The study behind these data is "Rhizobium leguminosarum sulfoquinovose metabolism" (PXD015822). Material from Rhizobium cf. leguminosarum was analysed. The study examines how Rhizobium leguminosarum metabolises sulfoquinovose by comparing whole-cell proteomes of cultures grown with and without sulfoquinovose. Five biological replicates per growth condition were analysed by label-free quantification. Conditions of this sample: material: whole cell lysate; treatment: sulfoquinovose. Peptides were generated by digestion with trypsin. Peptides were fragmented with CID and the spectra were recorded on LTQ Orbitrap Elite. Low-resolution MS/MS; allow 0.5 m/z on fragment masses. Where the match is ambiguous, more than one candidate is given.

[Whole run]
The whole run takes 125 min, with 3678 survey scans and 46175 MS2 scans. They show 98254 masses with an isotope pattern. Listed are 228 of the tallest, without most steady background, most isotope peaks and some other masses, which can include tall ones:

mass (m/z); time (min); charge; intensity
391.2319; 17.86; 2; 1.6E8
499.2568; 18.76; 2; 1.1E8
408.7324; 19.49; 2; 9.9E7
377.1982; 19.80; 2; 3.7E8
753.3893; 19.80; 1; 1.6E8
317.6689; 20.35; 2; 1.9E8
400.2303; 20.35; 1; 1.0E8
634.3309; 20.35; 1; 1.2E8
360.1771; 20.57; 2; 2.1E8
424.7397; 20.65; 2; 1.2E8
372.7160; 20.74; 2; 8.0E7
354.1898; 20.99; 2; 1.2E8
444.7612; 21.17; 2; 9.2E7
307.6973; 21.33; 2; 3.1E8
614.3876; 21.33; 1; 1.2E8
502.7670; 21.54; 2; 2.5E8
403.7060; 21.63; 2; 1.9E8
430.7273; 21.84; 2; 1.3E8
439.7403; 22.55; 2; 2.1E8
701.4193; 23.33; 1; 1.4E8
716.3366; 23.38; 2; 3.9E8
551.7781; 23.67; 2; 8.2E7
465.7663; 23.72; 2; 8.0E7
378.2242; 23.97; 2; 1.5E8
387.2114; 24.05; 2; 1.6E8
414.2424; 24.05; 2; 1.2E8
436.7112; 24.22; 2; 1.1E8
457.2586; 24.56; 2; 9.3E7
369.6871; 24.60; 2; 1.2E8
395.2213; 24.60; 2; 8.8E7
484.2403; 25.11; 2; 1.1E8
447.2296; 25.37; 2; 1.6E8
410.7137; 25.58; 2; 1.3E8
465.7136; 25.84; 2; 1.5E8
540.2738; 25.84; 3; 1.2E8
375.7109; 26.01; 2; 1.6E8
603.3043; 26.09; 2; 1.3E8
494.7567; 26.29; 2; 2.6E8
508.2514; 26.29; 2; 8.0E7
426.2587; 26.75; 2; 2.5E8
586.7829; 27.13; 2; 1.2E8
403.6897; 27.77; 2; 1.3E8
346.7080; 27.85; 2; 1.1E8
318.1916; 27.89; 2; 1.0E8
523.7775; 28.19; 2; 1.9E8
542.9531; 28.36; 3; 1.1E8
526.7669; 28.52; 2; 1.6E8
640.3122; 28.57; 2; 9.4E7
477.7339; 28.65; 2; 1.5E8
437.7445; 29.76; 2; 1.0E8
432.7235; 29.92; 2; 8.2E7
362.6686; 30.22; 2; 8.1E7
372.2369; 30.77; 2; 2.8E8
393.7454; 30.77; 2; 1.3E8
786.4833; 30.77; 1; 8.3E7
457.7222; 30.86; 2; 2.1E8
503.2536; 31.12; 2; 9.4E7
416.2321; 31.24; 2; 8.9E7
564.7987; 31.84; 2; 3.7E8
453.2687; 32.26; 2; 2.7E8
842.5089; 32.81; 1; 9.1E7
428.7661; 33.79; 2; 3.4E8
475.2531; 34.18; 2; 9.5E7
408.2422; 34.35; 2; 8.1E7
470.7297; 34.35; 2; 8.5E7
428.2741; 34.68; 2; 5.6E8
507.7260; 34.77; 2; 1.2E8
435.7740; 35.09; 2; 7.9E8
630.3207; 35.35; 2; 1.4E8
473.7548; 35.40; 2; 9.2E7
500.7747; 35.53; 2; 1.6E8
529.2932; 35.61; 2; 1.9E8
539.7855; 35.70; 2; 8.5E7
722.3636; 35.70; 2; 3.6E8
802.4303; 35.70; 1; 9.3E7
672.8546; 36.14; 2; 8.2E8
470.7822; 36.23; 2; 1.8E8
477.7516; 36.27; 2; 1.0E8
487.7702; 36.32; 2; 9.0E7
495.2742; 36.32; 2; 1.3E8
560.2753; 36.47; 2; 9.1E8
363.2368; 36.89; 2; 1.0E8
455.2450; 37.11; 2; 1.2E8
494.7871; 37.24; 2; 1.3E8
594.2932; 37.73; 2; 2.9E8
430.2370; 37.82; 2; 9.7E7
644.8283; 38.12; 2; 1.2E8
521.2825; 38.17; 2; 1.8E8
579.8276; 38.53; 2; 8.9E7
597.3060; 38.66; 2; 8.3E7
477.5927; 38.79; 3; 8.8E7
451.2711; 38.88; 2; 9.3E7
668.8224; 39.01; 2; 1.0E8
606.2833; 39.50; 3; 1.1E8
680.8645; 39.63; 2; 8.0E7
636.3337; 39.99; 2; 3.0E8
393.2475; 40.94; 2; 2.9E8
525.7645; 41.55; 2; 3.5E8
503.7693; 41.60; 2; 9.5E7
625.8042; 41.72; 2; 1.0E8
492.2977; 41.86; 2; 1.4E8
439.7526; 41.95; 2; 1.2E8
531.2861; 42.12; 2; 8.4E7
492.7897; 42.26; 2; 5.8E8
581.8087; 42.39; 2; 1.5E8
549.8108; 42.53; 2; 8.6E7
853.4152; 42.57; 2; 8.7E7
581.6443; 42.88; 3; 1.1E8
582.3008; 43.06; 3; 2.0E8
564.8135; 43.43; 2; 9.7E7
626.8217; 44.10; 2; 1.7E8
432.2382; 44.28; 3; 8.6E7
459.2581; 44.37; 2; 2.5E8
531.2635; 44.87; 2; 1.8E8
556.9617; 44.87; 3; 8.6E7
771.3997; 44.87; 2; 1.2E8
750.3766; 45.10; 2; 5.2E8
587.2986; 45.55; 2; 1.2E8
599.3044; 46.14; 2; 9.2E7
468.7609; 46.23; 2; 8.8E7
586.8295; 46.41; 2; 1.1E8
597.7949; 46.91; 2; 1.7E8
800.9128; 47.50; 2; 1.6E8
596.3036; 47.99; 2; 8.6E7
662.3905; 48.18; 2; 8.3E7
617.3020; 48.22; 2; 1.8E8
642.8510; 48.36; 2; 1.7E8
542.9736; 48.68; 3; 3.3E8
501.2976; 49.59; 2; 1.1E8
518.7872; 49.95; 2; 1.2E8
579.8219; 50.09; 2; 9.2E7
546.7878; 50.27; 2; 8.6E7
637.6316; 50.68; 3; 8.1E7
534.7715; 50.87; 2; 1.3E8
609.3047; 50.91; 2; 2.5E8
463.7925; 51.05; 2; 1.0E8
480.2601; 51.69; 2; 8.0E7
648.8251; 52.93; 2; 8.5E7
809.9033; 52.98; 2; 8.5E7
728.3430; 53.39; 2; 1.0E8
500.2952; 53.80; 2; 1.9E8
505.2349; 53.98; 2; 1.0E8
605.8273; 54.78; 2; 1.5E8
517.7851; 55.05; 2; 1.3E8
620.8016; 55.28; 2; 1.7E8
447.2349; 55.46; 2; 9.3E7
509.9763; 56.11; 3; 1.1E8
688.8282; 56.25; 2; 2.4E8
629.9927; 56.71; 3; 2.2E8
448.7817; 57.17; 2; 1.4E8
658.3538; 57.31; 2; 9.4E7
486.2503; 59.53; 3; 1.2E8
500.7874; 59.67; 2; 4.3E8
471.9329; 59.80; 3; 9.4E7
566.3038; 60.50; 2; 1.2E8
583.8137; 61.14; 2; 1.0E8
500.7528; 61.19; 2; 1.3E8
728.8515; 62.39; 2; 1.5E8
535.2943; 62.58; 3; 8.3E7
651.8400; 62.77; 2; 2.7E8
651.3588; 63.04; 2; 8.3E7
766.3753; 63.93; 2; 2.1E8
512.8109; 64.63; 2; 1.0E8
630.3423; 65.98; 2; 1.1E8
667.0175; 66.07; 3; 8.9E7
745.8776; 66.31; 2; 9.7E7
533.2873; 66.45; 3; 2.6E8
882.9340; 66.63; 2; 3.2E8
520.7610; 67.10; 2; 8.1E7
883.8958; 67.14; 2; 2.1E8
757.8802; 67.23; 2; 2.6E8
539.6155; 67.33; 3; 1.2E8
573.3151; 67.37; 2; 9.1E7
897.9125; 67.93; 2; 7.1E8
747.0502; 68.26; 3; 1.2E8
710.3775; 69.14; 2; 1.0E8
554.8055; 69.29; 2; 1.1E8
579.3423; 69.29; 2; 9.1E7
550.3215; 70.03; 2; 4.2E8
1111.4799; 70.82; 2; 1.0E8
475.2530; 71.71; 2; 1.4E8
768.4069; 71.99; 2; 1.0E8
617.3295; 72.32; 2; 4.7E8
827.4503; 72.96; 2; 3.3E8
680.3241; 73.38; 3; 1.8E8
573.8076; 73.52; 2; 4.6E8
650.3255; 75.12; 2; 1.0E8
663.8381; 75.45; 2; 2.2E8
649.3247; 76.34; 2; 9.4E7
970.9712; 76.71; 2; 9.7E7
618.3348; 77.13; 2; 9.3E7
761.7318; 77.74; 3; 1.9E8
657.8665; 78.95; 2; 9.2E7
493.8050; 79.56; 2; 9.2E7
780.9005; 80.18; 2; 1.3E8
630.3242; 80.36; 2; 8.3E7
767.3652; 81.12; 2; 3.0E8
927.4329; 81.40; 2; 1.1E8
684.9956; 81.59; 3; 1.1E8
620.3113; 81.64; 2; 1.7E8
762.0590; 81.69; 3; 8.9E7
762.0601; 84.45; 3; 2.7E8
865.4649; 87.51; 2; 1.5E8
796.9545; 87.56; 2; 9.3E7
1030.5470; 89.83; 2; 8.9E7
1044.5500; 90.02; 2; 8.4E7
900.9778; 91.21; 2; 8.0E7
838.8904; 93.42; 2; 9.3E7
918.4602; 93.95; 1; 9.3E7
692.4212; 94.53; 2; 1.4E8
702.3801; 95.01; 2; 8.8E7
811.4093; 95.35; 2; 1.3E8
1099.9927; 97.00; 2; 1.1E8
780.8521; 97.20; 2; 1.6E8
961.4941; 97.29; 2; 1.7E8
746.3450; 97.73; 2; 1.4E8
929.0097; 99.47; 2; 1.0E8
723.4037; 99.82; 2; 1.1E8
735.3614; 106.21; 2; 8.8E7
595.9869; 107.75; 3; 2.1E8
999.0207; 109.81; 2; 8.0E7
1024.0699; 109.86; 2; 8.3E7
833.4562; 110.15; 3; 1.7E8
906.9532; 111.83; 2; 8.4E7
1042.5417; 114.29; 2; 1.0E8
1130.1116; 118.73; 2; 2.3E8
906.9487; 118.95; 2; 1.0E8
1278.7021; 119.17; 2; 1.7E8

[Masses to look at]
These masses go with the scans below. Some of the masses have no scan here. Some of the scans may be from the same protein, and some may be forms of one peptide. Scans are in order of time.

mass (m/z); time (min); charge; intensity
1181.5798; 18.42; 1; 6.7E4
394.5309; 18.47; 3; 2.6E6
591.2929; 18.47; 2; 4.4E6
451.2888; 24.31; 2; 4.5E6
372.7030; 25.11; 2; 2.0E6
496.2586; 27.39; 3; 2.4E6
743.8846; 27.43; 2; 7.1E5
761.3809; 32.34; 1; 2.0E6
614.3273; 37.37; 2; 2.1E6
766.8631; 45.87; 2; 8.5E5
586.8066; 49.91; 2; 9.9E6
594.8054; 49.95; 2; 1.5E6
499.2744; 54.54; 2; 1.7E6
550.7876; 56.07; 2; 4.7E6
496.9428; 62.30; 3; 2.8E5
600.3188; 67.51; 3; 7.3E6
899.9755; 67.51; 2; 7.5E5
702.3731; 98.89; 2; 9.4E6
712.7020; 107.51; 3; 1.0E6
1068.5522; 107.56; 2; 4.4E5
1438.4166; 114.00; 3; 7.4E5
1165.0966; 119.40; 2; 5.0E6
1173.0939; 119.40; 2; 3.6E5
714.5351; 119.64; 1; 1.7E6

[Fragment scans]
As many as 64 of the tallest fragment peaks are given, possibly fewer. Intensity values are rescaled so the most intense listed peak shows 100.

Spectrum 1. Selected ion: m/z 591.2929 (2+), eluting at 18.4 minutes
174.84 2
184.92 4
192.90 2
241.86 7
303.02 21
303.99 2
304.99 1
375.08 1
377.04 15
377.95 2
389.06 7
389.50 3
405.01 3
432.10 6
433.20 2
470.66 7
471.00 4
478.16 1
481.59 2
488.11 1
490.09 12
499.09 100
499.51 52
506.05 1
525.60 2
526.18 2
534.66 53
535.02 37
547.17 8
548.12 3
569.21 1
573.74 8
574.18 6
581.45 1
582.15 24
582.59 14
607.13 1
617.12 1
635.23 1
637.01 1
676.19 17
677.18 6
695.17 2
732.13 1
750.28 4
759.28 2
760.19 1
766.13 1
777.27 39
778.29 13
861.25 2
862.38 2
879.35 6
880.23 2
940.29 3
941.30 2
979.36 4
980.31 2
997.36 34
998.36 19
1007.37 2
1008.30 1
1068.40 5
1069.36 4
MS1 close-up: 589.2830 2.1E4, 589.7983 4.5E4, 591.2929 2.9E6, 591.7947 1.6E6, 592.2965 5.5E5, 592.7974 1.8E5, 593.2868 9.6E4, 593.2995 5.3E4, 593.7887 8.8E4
Best candidate: IAGYTEDEKR 0.99
Protein: Lon protease (lon, A0A7Y2R2G0, Rhizobium laguerreae)
Matched peaks: 184.92 (b2); 303.02 (y2); 377.04 (a4); 389.06 (y6 2+); 405.01 (b4); 432.10 (y3); 433.20 (y3 isotope); 470.66 (y7 2+); 490.09 (y8-H2O 2+); 499.09 (y8 2+); 525.60 (y9-H2O 2+); 534.66 (y9 2+); 547.17 (y4); 548.12 (y4 isotope); 582.15 (parent-H2O 2+); 635.23 (b6); 676.19 (y5); 677.18 (y5 isotope); 750.28 (b7); 759.28 (y6-H2O); 777.27 (y6); 778.29 (y6 isotope); 861.25 (b8-H2O); 879.35 (b8); 880.23 (b8 isotope); 940.29 (y7); 941.30 (y7 isotope); 997.36 (y8); 998.36 (y8 isotope); 1007.37 (b9); 1008.30 (b9 isotope); 1068.40 (y9); 1069.36 (y9 isotope)

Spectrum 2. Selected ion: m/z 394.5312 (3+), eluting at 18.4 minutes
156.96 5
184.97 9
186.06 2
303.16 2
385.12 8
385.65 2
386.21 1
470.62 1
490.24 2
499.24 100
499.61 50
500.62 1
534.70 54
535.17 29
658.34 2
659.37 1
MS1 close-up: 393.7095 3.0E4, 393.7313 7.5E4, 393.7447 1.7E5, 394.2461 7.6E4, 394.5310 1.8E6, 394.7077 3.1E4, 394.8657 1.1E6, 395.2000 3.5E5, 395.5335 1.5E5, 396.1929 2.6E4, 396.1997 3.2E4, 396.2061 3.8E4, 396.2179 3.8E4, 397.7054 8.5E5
The same neutral mass as scan 1, at another charge and at about the same time. Recurring here: that scan's b2, y8 2+ and y9 2+.
Best candidate: IAGYTEDEKR 0.90
Protein: Lon protease (lon, A0A7Y2R2G0, Rhizobium laguerreae)
Matched peaks: 184.97 (b2); 490.24 (y8-H2O 2+); 499.24 (y8 2+); 534.70 (y9 2+); 658.34 (y5-H2O); 659.37 (y5-H2O isotope)

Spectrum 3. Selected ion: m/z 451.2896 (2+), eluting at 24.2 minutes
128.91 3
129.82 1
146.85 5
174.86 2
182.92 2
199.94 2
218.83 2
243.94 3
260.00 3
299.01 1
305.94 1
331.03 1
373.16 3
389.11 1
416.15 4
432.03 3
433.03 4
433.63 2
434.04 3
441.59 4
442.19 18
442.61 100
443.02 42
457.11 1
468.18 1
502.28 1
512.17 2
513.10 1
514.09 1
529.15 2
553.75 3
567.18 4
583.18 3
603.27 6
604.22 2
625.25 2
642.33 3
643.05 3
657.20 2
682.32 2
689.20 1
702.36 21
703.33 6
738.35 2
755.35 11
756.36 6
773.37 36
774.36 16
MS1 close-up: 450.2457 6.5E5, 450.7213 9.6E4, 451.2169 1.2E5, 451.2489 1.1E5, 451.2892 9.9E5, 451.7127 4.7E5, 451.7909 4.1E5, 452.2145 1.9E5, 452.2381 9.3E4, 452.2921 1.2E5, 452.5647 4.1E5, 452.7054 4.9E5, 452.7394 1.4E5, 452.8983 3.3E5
Best candidate: KAVTEIIK 0.99
Protein: Lon protease (lon, A0A7Y2R2G0, Rhizobium laguerreae)
Matched peaks: 128.91 (y1-H2O); 260.00 (y2); 373.16 (y3); 442.61 (parent-H2O 2+); 443.02 (parent-NH3 2+); 512.17 (b5-NH3); 529.15 (b5); 603.27 (y5); 604.22 (y5 isotope); 642.33 (b6); 702.36 (y6); 703.33 (y6 isotope); 755.35 (b7); 773.37 (y7); 774.36 (y7 isotope)

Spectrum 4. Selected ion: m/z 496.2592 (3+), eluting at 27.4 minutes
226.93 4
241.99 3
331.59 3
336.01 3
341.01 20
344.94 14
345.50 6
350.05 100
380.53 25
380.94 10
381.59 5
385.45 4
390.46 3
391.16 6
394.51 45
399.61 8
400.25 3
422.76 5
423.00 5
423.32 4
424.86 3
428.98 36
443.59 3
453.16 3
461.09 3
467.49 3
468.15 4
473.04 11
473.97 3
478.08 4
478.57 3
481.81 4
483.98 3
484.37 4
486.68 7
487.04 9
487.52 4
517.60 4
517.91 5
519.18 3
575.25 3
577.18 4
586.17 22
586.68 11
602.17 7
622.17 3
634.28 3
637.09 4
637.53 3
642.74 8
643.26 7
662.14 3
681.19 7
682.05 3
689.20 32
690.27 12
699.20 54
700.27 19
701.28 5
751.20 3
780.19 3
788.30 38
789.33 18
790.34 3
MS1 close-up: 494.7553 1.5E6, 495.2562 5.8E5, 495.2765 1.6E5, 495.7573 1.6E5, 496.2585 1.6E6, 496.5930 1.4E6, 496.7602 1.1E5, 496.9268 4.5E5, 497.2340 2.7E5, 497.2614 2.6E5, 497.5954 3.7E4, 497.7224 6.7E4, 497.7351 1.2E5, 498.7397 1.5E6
Best candidate: SDIHVHVPEGATPK 0.99
Protein: Lon protease (lon, A0A7Y2R2G0, Rhizobium laguerreae)
Matched peaks: 341.01 (y7-H2O 2+); 344.94 (y3 or b6 2+); 350.05 (y7 2+); 394.51 (b7 2+); 399.61 (y8 2+); 428.98 (y12 3+); 453.16 (b4); 468.15 (y9 2+); 473.04 (y5); 473.97 (y5 isotope); 586.17 (y11 2+); 602.17 (y6); 622.17 (b12 2+); 642.74 (y12 2+); 689.20 (b6); 690.27 (b6 isotope); 699.20 (y7); 788.30 (b7); 789.33 (b7 isotope)

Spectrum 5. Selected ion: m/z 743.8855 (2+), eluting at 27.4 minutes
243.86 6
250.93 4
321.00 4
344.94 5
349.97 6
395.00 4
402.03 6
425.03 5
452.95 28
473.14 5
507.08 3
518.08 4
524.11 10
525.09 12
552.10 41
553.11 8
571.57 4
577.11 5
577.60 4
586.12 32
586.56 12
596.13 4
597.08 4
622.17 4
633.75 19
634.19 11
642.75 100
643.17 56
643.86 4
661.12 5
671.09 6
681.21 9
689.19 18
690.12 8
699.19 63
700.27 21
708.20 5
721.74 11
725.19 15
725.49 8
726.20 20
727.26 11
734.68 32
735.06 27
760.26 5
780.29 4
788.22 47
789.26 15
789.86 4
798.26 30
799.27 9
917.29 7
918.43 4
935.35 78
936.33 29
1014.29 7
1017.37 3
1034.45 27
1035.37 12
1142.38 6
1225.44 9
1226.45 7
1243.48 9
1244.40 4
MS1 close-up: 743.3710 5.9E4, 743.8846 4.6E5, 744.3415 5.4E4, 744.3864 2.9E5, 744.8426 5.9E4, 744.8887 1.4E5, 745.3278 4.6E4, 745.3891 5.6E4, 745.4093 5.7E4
Same neutral mass as scan 4, at another charge and at about the same time. The peaks in common include scan 4's b4, b6, b7, y5, y7, y7 2+, y11 2+ and y12 2+.
Best candidate: SDIHVHVPEGATPK 0.99
Protein: Lon protease (lon, A0A7Y2R2G0, Rhizobium laguerreae)
Matched peaks: 344.94 (y3); 349.97 (y7 2+); 425.03 (a4); 452.95 (b4); 473.14 (y5); 524.11 (a5); 552.10 (b5); 553.11 (b5 isotope); 586.12 (y11 2+); 633.75 (y12-H2O 2+); 642.75 (y12 2+); 661.12 (a6); 671.09 (b6-H2O); 681.21 (y7-H2O); 689.19 (b6); 690.12 (b6 isotope); 699.19 (y7); 700.27 (y7 isotope); 734.68 (parent-H2O 2+); 760.26 (a7); 780.29 (y8-H2O); 788.22 (b7); 789.26 (b7 isotope); 798.26 (y8); 799.27 (y8 isotope); 917.29 (y9-H2O); 918.43 (y9-H2O isotope); 935.35 (y9); 936.33 (y9 isotope); 1014.29 (b9); 1017.37 (y10-NH3); 1034.45 (y10); 1035.37 (y10 isotope); 1142.38 (b11); 1225.44 (b12-H2O); 1243.48 (b12); 1244.40 (b12 isotope)

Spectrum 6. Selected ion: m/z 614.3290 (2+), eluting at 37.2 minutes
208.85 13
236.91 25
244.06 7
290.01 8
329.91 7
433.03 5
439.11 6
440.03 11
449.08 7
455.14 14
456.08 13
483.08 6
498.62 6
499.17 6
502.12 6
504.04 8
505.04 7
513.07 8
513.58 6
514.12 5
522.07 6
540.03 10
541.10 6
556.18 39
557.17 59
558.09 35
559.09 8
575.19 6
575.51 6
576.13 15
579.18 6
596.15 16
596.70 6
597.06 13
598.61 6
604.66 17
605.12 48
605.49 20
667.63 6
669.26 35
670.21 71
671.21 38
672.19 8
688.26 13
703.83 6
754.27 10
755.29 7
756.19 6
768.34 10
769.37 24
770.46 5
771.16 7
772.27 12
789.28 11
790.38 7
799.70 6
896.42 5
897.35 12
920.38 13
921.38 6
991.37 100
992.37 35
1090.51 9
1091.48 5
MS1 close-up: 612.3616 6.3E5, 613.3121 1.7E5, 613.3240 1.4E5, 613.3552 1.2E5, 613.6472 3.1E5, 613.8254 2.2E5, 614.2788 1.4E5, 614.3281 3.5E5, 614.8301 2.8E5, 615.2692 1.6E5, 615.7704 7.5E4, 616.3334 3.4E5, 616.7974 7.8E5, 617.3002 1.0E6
Best candidate: HVAMTGEITLR 0.99
Protein: Lon protease (lon, A0A7Y2R2G0, Rhizobium laguerreae)
Matched peaks: 208.85 (a2); 236.91 (b2); 290.01 (b3-H2O); 439.11 (b4); 502.12 (y4); 522.07 (b5-H2O); 540.03 (b5); 579.18 (b6-H2O); 605.12 (parent-H2O 2+); 688.26 (y6); 772.27 (y7-NH3); 789.28 (y7); 790.38 (y7 isotope); 920.38 (y8); 921.38 (y8 isotope); 991.37 (y9); 992.37 (y9 isotope); 1090.51 (y10); 1091.48 (y10 isotope)

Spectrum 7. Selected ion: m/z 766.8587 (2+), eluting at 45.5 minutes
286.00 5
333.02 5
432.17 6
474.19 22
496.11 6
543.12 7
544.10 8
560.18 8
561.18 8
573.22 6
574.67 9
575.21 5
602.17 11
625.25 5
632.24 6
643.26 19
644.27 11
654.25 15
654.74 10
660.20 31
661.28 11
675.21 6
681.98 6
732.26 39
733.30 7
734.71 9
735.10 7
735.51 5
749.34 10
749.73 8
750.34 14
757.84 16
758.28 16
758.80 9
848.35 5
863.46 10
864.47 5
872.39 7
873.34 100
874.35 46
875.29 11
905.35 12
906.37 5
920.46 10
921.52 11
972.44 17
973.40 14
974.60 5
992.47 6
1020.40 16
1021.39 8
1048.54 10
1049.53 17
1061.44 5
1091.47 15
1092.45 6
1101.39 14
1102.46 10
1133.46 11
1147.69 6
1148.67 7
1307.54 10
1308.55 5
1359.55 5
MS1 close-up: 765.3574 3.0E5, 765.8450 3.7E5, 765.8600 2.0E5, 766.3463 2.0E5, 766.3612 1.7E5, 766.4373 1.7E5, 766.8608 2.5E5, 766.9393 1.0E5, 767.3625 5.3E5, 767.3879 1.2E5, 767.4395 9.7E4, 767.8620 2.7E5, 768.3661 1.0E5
Best candidate: ANFVEVPTDC(+57.02)PQR 0.99
Protein: alpha-L-rhamnosidase (A4U53_13745, A0A179BZ89, Rhizobium leguminosarum)
Matched peaks: 333.02 (b3); 432.17 (b4); 544.10 (b5-NH3); 560.18 (y4); 561.18 (b5); 632.24 (a6); 643.26 (b6-NH3); 644.27 (b6-NH3 isotope); 660.20 (b6); 661.28 (b6 isotope); 675.21 (y5); 757.84 (parent-H2O 2+); 873.34 (y7); 874.35 (y7 isotope); 972.44 (y8); 1101.39 (y9); 1102.46 (y9 isotope); 1133.46 (b10)

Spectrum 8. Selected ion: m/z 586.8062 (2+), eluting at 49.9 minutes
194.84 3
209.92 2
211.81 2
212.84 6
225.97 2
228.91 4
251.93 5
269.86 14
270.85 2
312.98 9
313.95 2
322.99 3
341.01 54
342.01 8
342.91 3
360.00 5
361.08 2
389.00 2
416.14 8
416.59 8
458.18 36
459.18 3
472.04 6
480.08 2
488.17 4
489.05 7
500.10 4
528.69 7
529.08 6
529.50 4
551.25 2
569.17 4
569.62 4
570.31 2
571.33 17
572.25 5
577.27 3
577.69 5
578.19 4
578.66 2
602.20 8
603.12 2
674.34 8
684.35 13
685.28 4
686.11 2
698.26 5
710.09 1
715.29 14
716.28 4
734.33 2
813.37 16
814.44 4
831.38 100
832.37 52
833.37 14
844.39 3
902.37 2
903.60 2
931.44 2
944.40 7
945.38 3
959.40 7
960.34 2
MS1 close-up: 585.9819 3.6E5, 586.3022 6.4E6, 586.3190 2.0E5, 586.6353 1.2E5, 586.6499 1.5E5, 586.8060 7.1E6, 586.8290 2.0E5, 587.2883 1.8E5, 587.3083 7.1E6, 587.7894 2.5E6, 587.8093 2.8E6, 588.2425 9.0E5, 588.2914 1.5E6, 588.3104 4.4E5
Best candidate: NNMEIIPVSR 0.99
Protein: Lon protease (lon, A0A7Y2R2G0, Rhizobium laguerreae)
Matched peaks: 228.91 (b2); 360.00 (b3); 458.18 (y4); 459.18 (y4 isotope); 472.04 (b4-NH3); 489.05 (b4); 571.33 (y5); 572.25 (y5 isotope); 577.69 (parent-H2O 2+); 602.20 (b5); 603.12 (b5 isotope); 684.35 (y6); 685.28 (y6 isotope); 698.26 (b6-NH3); 715.29 (b6); 716.28 (b6 isotope); 813.37 (y7); 814.44 (y7 isotope); 944.40 (y8); 945.38 (y8 isotope)

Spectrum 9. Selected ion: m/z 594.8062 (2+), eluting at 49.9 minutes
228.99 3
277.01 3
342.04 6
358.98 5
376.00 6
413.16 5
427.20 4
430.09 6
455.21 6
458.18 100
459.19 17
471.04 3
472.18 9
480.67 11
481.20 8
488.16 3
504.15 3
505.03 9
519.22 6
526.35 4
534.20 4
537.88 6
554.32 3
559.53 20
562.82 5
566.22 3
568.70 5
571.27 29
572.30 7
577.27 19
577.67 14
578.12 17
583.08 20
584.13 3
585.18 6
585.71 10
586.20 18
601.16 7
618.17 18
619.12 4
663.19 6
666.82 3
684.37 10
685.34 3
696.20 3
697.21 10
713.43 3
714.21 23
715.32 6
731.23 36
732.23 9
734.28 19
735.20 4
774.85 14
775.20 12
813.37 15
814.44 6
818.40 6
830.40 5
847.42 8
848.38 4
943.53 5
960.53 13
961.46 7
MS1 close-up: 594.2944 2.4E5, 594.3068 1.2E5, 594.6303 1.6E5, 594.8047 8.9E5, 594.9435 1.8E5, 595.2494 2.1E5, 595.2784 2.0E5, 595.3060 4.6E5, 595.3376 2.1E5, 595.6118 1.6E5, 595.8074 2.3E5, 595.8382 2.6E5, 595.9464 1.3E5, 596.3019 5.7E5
Against scan 8, the neutral mass is about 16.00 Da heavier. Shared peaks include scan 8's b2, y4, y5, y6 and y7. Moved by the same mass: that scan's b3 to 376.00, b4 to 505.03, b5 to 618.17, b6 to 731.23, y8 to 960.53.
Best candidate: NNM(+15.99)EIIPVSR 0.99
Protein: Lon protease (lon, A0A7Y2R2G0, Rhizobium laguerreae)
Matched peaks: 228.99 (b2); 358.98 (b3-NH3); 376.00 (b3); 458.18 (y4); 459.19 (y4 isotope); 480.67 (y8 2+); 488.16 (b4-NH3); 505.03 (b4); 554.32 (y5-NH3); 571.27 (y5); 572.30 (y5 isotope); 585.71 (parent-H2O 2+); 601.16 (b5-NH3); 618.17 (b5); 619.12 (b5 isotope); 684.37 (y6); 685.34 (y6 isotope); 714.21 (b6-NH3); 715.32 (b6-NH3 isotope); 731.23 (b6); 732.23 (b6 isotope); 813.37 (y7); 814.44 (y7 isotope); 960.53 (y8); 961.46 (y8 isotope)

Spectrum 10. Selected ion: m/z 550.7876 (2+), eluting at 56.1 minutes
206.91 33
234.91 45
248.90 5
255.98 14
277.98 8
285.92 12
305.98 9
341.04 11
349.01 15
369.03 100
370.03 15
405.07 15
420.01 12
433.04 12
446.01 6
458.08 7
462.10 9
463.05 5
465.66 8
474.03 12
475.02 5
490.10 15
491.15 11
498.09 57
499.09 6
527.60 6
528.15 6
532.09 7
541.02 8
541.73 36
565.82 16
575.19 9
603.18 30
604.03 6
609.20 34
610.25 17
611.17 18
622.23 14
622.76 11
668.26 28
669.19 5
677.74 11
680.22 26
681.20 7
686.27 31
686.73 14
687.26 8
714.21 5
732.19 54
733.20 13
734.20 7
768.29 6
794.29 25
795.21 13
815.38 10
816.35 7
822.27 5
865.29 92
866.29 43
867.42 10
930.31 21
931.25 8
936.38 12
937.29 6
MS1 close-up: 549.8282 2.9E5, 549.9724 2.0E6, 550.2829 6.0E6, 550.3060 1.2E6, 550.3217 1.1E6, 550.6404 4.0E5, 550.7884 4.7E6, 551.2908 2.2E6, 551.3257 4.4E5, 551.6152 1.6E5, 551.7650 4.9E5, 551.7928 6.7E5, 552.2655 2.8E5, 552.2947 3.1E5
Best candidate: AVDFGIEPPR 0.99
Protein: Lon protease (lon, A0A7Y2R2G0, Rhizobium laguerreae)
Matched peaks: 285.92 (b3); 305.98 (y5 2+); 369.03 (y3); 370.03 (y3 isotope); 405.07 (a4); 433.04 (b4); 462.10 (a5); 465.66 (y8 2+); 490.10 (b5); 498.09 (y4); 499.09 (y4 isotope); 541.73 (parent-H2O 2+); 575.19 (a6); 603.18 (b6); 604.03 (b6 isotope); 611.17 (y5); 668.26 (y6); 669.19 (y6 isotope); 714.21 (b7-H2O); 732.19 (b7); 733.20 (b7 isotope); 815.38 (y7); 816.35 (y7 isotope); 930.31 (y8); 931.25 (y8 isotope)

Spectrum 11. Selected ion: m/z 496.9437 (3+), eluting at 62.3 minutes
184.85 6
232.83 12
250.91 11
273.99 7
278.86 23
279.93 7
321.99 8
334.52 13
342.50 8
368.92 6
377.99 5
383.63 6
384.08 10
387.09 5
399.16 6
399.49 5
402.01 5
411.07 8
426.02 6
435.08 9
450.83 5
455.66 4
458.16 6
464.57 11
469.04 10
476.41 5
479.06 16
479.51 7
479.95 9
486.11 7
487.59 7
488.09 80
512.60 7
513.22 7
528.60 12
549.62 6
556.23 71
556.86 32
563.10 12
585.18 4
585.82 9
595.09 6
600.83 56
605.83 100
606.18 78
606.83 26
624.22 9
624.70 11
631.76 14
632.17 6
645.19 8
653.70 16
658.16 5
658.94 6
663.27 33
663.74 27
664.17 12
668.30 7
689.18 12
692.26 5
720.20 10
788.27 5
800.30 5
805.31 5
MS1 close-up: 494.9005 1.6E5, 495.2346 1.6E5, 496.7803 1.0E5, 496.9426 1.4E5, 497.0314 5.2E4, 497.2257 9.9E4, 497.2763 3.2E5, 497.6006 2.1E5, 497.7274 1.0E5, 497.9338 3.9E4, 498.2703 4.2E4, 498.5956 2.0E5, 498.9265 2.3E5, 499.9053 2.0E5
Best candidate: YDVSNLLKPGLNR 0.99
Protein: alpha-L-rhamnosidase (A4U53_13745, A0A179BZ89, Rhizobium leguminosarum)
Matched peaks: 278.86 (y5 2+ or b2); 342.50 (y9 3+ or y6 2+); 399.49 (y7 2+); 556.23 (y5); 600.83 (b11 2+); 605.83 (y11 2+); 663.27 (y12 2+); 692.26 (b6); 805.31 (b7)

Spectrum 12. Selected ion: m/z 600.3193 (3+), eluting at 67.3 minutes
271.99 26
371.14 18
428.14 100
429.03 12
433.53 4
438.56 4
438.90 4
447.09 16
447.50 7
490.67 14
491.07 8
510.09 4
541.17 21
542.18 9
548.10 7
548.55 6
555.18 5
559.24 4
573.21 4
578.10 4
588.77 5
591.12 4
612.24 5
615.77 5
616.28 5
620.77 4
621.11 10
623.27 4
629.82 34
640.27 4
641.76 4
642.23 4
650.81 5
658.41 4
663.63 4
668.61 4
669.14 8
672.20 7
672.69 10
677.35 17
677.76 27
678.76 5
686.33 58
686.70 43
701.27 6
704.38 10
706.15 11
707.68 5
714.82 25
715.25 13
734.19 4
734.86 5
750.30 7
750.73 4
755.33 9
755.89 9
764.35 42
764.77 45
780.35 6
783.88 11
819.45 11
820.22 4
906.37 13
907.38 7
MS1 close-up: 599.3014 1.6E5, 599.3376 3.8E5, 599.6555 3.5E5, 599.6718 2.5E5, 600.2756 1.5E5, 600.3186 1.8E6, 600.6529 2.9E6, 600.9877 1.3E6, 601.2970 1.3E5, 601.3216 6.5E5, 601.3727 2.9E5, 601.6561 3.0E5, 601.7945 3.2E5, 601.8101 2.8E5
Best candidate: SVHVTAANISDYLGVPR 0.99
Protein: Lon protease (lon, A0A7Y2R2G0, Rhizobium laguerreae)
Matched peaks: 271.99 (y2); 371.14 (y3); 428.14 (y4); 429.03 (y4 isotope); 447.09 (b9 2+); 490.67 (b10 2+); 541.17 (y5); 542.18 (y5 isotope); 629.82 (b12 2+); 677.35 (b13-H2O 2+); 686.70 (b13 2+); 704.38 (y6); 714.82 (b14 2+); 755.33 (b15-H2O 2+); 764.77 (b15 2+); 780.35 (b8); 819.45 (y7); 906.37 (y8); 907.38 (y8 isotope)

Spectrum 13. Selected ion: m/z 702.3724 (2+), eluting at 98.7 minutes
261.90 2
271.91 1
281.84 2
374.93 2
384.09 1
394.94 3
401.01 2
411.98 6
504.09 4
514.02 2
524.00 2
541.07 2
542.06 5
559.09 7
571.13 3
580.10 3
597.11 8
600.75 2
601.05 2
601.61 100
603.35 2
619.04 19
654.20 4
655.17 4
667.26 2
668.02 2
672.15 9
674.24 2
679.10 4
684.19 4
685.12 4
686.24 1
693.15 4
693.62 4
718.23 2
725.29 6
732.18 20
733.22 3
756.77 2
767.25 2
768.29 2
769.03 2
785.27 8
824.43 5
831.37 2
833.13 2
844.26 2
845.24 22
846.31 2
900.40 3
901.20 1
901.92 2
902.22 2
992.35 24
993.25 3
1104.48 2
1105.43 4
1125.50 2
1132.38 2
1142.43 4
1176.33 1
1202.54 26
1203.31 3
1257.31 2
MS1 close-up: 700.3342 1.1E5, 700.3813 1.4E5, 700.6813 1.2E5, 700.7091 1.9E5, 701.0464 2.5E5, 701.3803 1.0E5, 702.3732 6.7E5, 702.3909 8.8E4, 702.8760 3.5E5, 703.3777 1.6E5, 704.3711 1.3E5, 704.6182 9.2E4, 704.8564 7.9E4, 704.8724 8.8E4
Best candidate: SNPLFLLDEIDK 0.99
Protein: Lon protease (lon, A0A7Y2R2G0, Rhizobium laguerreae)
Matched peaks: 374.93 (y3); 394.94 (b4-NH3); 411.98 (b4); 504.09 (y4); 541.07 (b5-H2O); 542.06 (b5-NH3); 559.09 (b5); 601.05 (y5-H2O); 601.61 (y10 2+); 619.04 (y5); 654.20 (b6-H2O); 672.15 (b6); 693.15 (parent-H2O 2+); 732.18 (y6); 733.22 (y6 isotope); 785.27 (b7); 845.24 (y7); 846.31 (y7 isotope); 900.40 (b8); 901.20 (b8 isotope); 992.35 (y8); 993.25 (y8 isotope); 1105.43 (y9); 1142.43 (b10); 1202.54 (y10)

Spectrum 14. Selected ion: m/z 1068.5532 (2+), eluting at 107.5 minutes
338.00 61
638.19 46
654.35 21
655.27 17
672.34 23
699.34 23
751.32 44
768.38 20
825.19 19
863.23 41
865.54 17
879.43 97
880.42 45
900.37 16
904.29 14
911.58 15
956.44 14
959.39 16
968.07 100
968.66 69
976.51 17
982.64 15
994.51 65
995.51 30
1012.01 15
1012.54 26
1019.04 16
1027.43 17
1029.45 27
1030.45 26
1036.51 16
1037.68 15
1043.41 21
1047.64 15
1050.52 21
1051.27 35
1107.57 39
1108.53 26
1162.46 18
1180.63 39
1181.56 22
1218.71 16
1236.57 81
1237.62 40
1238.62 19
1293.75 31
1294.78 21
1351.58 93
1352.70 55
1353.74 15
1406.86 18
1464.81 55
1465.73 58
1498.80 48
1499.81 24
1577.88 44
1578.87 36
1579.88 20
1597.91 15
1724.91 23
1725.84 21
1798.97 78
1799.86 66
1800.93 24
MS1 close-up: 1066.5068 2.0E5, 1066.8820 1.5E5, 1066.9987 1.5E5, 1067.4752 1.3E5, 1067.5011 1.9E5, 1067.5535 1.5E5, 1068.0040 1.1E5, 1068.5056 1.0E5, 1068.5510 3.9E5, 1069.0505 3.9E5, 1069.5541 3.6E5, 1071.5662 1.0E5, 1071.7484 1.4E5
Against scan 13, this peptide measures about 732.36 Da heavier. The peaks in common include scan 13's b6 and b8. Shifted by that mass: scan 13's y3 to 1107.57 (y9 here), y4 to 1236.57 (y10 here), y5 to 1351.58 (y11 here), y6 to 1464.81 (y12 here), y7 to 1577.88 (y13 here).
Best candidate: SNPLFLLDEIDKLGQDYR 0.99
Protein: Lon protease (lon, A0A7Y2R2G0, Rhizobium laguerreae)
Matched peaks: 338.00 (y2); 638.19 (y5); 654.35 (b6-H2O); 672.34 (b6); 751.32 (y6); 768.38 (b7-NH3); 863.23 (y14 2+); 879.43 (y7); 880.42 (y7 isotope); 900.37 (b8); 968.07 (y16 2+); 976.51 (y8-H2O); 994.51 (y8); 995.51 (y8 isotope); 1012.54 (b9-NH3); 1029.45 (b9); 1107.57 (y9); 1108.53 (y9 isotope); 1236.57 (y10); 1237.62 (y10 isotope); 1351.58 (y11); 1352.70 (y11 isotope); 1464.81 (y12); 1465.73 (y12 isotope); 1498.80 (b13); 1499.81 (b13 isotope); 1577.88 (y13); 1578.87 (y13 isotope); 1724.91 (y14); 1725.84 (y14 isotope); 1798.97 (b16); 1799.86 (b16 isotope)

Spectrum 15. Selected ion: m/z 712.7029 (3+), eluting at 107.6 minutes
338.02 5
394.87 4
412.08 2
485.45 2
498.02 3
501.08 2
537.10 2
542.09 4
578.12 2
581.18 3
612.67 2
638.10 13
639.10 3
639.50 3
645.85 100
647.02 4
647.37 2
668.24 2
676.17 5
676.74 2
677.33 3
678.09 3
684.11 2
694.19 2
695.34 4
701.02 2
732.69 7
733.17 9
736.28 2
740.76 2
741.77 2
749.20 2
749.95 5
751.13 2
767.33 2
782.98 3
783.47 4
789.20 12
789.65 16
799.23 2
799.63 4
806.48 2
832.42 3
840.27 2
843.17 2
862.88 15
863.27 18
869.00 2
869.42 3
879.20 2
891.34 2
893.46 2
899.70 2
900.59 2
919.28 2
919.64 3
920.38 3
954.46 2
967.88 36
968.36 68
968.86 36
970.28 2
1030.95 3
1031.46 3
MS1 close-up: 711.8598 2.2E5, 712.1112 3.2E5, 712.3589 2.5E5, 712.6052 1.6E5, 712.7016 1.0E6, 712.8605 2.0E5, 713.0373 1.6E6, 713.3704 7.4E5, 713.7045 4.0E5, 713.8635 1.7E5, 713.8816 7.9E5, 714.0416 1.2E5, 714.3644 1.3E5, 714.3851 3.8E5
The same neutral mass as scan 14, in a different charge state and at about the same time. Recurring here: that scan's y2, y5, y14 2+ and y16 2+.
Best candidate: SNPLFLLDEIDKLGQDYR 0.99
Protein: Lon protease (lon, A0A7Y2R2G0, Rhizobium laguerreae)
Matched peaks: 338.02 (y2); 542.09 (b5-NH3); 581.18 (y4); 638.10 (y5); 639.10 (y5 isotope); 645.85 (y16 3+); 676.17 (y11 2+); 733.17 (y6-H2O or y12 2+); 749.95 (b13 2+); 767.33 (b7-H2O); 789.65 (y13 2+); 863.27 (y14 2+); 968.36 (y16 2+)

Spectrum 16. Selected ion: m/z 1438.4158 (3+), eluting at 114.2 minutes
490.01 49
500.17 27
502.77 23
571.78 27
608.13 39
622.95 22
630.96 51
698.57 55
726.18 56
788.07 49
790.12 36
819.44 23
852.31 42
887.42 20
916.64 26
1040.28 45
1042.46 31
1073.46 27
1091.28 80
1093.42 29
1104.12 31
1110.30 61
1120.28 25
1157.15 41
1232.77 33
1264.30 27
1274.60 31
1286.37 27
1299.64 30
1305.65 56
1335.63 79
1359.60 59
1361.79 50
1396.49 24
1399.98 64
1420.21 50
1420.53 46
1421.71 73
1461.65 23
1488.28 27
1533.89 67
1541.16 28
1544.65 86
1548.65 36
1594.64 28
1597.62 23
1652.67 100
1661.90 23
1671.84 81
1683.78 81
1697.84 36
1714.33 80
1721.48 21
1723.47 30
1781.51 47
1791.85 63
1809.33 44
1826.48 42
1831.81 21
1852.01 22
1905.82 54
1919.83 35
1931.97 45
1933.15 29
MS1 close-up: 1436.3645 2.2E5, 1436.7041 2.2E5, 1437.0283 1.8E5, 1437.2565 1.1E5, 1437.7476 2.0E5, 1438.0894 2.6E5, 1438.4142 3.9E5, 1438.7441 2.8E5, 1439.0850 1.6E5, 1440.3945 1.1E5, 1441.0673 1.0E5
Best candidate: none found

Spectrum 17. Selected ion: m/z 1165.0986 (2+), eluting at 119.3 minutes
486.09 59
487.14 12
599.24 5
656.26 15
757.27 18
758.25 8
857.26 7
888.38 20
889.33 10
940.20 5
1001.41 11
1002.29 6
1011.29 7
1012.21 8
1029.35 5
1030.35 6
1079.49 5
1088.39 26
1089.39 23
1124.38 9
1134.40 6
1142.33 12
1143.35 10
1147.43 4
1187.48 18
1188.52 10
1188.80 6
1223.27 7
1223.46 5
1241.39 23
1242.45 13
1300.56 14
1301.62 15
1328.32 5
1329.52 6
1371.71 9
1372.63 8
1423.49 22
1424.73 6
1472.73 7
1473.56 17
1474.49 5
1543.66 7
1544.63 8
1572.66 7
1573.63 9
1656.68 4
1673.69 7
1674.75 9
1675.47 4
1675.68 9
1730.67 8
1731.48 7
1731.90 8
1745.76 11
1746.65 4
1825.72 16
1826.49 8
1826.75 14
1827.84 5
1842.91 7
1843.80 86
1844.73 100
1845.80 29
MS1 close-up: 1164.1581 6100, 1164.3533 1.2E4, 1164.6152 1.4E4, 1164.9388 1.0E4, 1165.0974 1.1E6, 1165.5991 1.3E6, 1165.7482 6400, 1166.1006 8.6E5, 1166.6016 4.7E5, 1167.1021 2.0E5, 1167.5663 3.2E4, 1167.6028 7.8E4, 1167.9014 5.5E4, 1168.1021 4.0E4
Best candidate: DGPSAGVAMATAIVSIMTGIPVDR 0.99
Protein: Lon protease (lon, A0A7Y2R2G0, Rhizobium laguerreae)
Matched peaks: 486.09 (y4); 487.14 (y4 isotope); 599.24 (y5); 656.26 (y6); 757.27 (y7); 758.25 (y7 isotope); 857.26 (b10); 888.38 (y8); 889.33 (y8 isotope); 940.20 (b11-H2O); 1001.41 (y9); 1002.29 (y9 isotope); 1011.29 (b12-H2O); 1029.35 (b12); 1030.35 (y21 2+); 1088.39 (y10); 1124.38 (b13-H2O); 1142.33 (b13); 1143.35 (b13 isotope); 1187.48 (y11); 1188.52 (y11 isotope); 1223.46 (b14-H2O); 1241.39 (b14); 1242.45 (b14 isotope); 1300.56 (y12); 1301.62 (y12 isotope); 1371.71 (y13); 1372.63 (y13 isotope); 1423.49 (b16-H2O); 1472.73 (y14); 1543.66 (y15); 1544.63 (a17); 1572.66 (b17); 1673.69 (b18); 1674.75 (y16); 1730.67 (b19); 1731.48 (b19 isotope); 1745.76 (y17); 1746.65 (y17 isotope); 1825.72 (b20-H2O); 1843.80 (b20)

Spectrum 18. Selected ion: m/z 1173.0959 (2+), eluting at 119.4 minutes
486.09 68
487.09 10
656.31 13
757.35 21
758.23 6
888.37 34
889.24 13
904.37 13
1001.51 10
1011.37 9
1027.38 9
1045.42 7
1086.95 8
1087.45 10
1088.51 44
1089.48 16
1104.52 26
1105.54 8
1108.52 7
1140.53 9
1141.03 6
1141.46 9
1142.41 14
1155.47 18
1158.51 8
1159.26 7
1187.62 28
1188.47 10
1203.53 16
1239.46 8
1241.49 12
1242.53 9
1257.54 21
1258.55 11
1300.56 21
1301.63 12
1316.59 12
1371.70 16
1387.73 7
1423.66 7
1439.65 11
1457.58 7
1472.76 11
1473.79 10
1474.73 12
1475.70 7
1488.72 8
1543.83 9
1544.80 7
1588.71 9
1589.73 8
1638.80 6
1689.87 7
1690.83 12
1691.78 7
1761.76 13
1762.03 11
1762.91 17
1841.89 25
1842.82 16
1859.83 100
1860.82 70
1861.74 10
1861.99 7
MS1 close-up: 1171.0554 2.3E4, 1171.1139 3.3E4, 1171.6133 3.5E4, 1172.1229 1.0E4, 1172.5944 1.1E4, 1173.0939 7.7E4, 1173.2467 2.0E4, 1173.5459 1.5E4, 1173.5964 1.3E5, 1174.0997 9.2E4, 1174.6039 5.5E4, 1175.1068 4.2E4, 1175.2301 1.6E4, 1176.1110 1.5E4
Against scan 17, this peptide measures about 15.99 Da heavier. Shared peaks include that scan's y8, y9, y10, y11, y12, y13, y14 and y15. Shifted by that mass: scan 17's b12 to 1045.42, b13 to 1158.51, b14 to 1257.54, b17 to 1588.71, b18 to 1689.87.
Best candidate: DGPSAGVAM(+15.99)ATAIVSIMTGIPVDR 0.99
Protein: Lon protease (lon, A0A7Y2R2G0, Rhizobium laguerreae)
Matched peaks: 486.09 (y4); 487.09 (y4 isotope); 656.31 (y6); 757.35 (y7); 758.23 (y7 isotope); 888.37 (y8); 889.24 (y8 isotope); 1001.51 (y9); 1027.38 (b12-H2O); 1045.42 (b12); 1086.95 (y22 2+); 1088.51 (y10); 1089.48 (y10 isotope); 1140.53 (b13-H2O); 1158.51 (b13); 1187.62 (y11); 1188.47 (y11 isotope); 1239.46 (b14-H2O); 1257.54 (b14); 1258.55 (b14 isotope); 1300.56 (y12); 1301.63 (y12 isotope); 1316.59 (a15); 1371.70 (y13); 1439.65 (b16-H2O); 1457.58 (b16); 1472.76 (y14); 1473.79 (y14 isotope); 1543.83 (y15); 1544.80 (y15 isotope); 1588.71 (b17); 1589.73 (b17 isotope); 1689.87 (b18); 1690.83 (y16); 1691.78 (y16 isotope); 1761.76 (y17); 1841.89 (b20-H2O); 1842.82 (b20-H2O isotope); 1859.83 (b20)

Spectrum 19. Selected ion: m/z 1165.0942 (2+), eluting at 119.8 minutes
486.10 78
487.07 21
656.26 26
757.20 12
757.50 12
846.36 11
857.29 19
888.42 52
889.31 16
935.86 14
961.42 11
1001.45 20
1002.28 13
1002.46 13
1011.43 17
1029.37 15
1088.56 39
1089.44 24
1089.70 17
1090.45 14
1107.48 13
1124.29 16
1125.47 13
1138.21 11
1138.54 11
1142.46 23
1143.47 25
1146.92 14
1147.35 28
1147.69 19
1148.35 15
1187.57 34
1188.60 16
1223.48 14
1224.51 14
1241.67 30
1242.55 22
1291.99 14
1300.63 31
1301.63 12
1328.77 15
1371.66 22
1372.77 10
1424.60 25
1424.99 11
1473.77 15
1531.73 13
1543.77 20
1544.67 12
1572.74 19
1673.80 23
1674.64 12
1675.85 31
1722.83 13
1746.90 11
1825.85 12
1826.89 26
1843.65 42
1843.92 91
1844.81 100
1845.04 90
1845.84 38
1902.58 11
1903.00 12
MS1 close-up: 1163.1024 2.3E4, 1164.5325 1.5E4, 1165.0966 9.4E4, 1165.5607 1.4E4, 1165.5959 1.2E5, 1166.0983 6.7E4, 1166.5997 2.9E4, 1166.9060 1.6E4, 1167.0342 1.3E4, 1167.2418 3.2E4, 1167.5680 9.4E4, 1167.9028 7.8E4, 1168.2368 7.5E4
The same precursor as scan 17. Shared peaks include scan 17's y7, y8, y9, y10, y11, y12, y13 and y15.
Best candidate: DGPSAGVAMATAIVSIMTGIPVDR 0.99
Protein: Lon protease (lon, A0A7Y2R2G0, Rhizobium laguerreae)
Matched peaks: 486.10 (y4); 487.07 (y4 isotope); 656.26 (y6); 757.20 (y7); 857.29 (b10); 888.42 (y8); 889.31 (y8 isotope); 1001.45 (y9); 1002.28 (y9 isotope); 1011.43 (b12-H2O); 1029.37 (b12); 1088.56 (y10); 1089.44 (y10 isotope); 1107.48 (y23 2+); 1142.46 (b13); 1187.57 (y11); 1188.60 (y11 isotope); 1223.48 (b14-H2O); 1241.67 (b14); 1242.55 (b14 isotope); 1300.63 (y12); 1301.63 (y12 isotope); 1371.66 (y13); 1372.77 (y13 isotope); 1543.77 (y15); 1544.67 (y15 isotope); 1572.74 (b17); 1673.80 (b18); 1674.64 (b18 isotope); 1825.85 (b20-H2O); 1826.89 (y18-H2O); 1843.92 (b20)

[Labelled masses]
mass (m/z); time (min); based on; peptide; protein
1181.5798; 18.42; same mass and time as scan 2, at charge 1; IAGYTEDEKR; lon
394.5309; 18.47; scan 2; IAGYTEDEKR; lon
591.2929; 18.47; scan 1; IAGYTEDEKR; lon
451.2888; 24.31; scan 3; KAVTEIIK; lon
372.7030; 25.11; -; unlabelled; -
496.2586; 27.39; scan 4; SDIHVHVPEGATPK; lon
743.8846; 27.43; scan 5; SDIHVHVPEGATPK; lon
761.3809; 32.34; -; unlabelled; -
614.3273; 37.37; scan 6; HVAMTGEITLR; lon
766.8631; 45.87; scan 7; ANFVEVPTDC(+57.02)PQR; alpha-L-rhamnosidase (A0A179BZ89)
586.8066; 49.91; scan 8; NNMEIIPVSR; lon
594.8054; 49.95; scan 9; NNM(+15.99)EIIPVSR; lon
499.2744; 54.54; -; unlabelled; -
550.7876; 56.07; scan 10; AVDFGIEPPR; lon
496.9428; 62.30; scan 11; YDVSNLLKPGLNR; alpha-L-rhamnosidase (A0A179BZ89)
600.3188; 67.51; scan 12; SVHVTAANISDYLGVPR; lon
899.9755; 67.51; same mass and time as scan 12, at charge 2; SVHVTAANISDYLGVPR; lon
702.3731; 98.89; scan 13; SNPLFLLDEIDK; lon
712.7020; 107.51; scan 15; SNPLFLLDEIDKLGQDYR; lon
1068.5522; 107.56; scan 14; SNPLFLLDEIDKLGQDYR; lon
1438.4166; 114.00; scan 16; unlabelled; -
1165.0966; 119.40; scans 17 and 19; DGPSAGVAMATAIVSIMTGIPVDR; lon
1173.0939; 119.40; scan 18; DGPSAGVAM(+15.99)ATAIVSIMTGIPVDR; lon
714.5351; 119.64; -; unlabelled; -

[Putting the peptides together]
- Scans 1, 2, 3, 4, 5, 6, 8, 9, 10, 12, 13, 14, 15, 17, 18 and 19: 10 peptides of Lon protease (lon, A0A7Y2R2G0, Rhizobium laguerreae). These scans cover residues 418-435, 492-501, 556-563, 568-584, 650-659, 663-711 and 754-763 of its 805 residues.
- Scans 7 and 11: 2 peptides of alpha-L-rhamnosidase (A4U53_13745, A0A179BZ89, Rhizobium leguminosarum). These scans cover residues 90-102 and 341-353 of its 773 residues.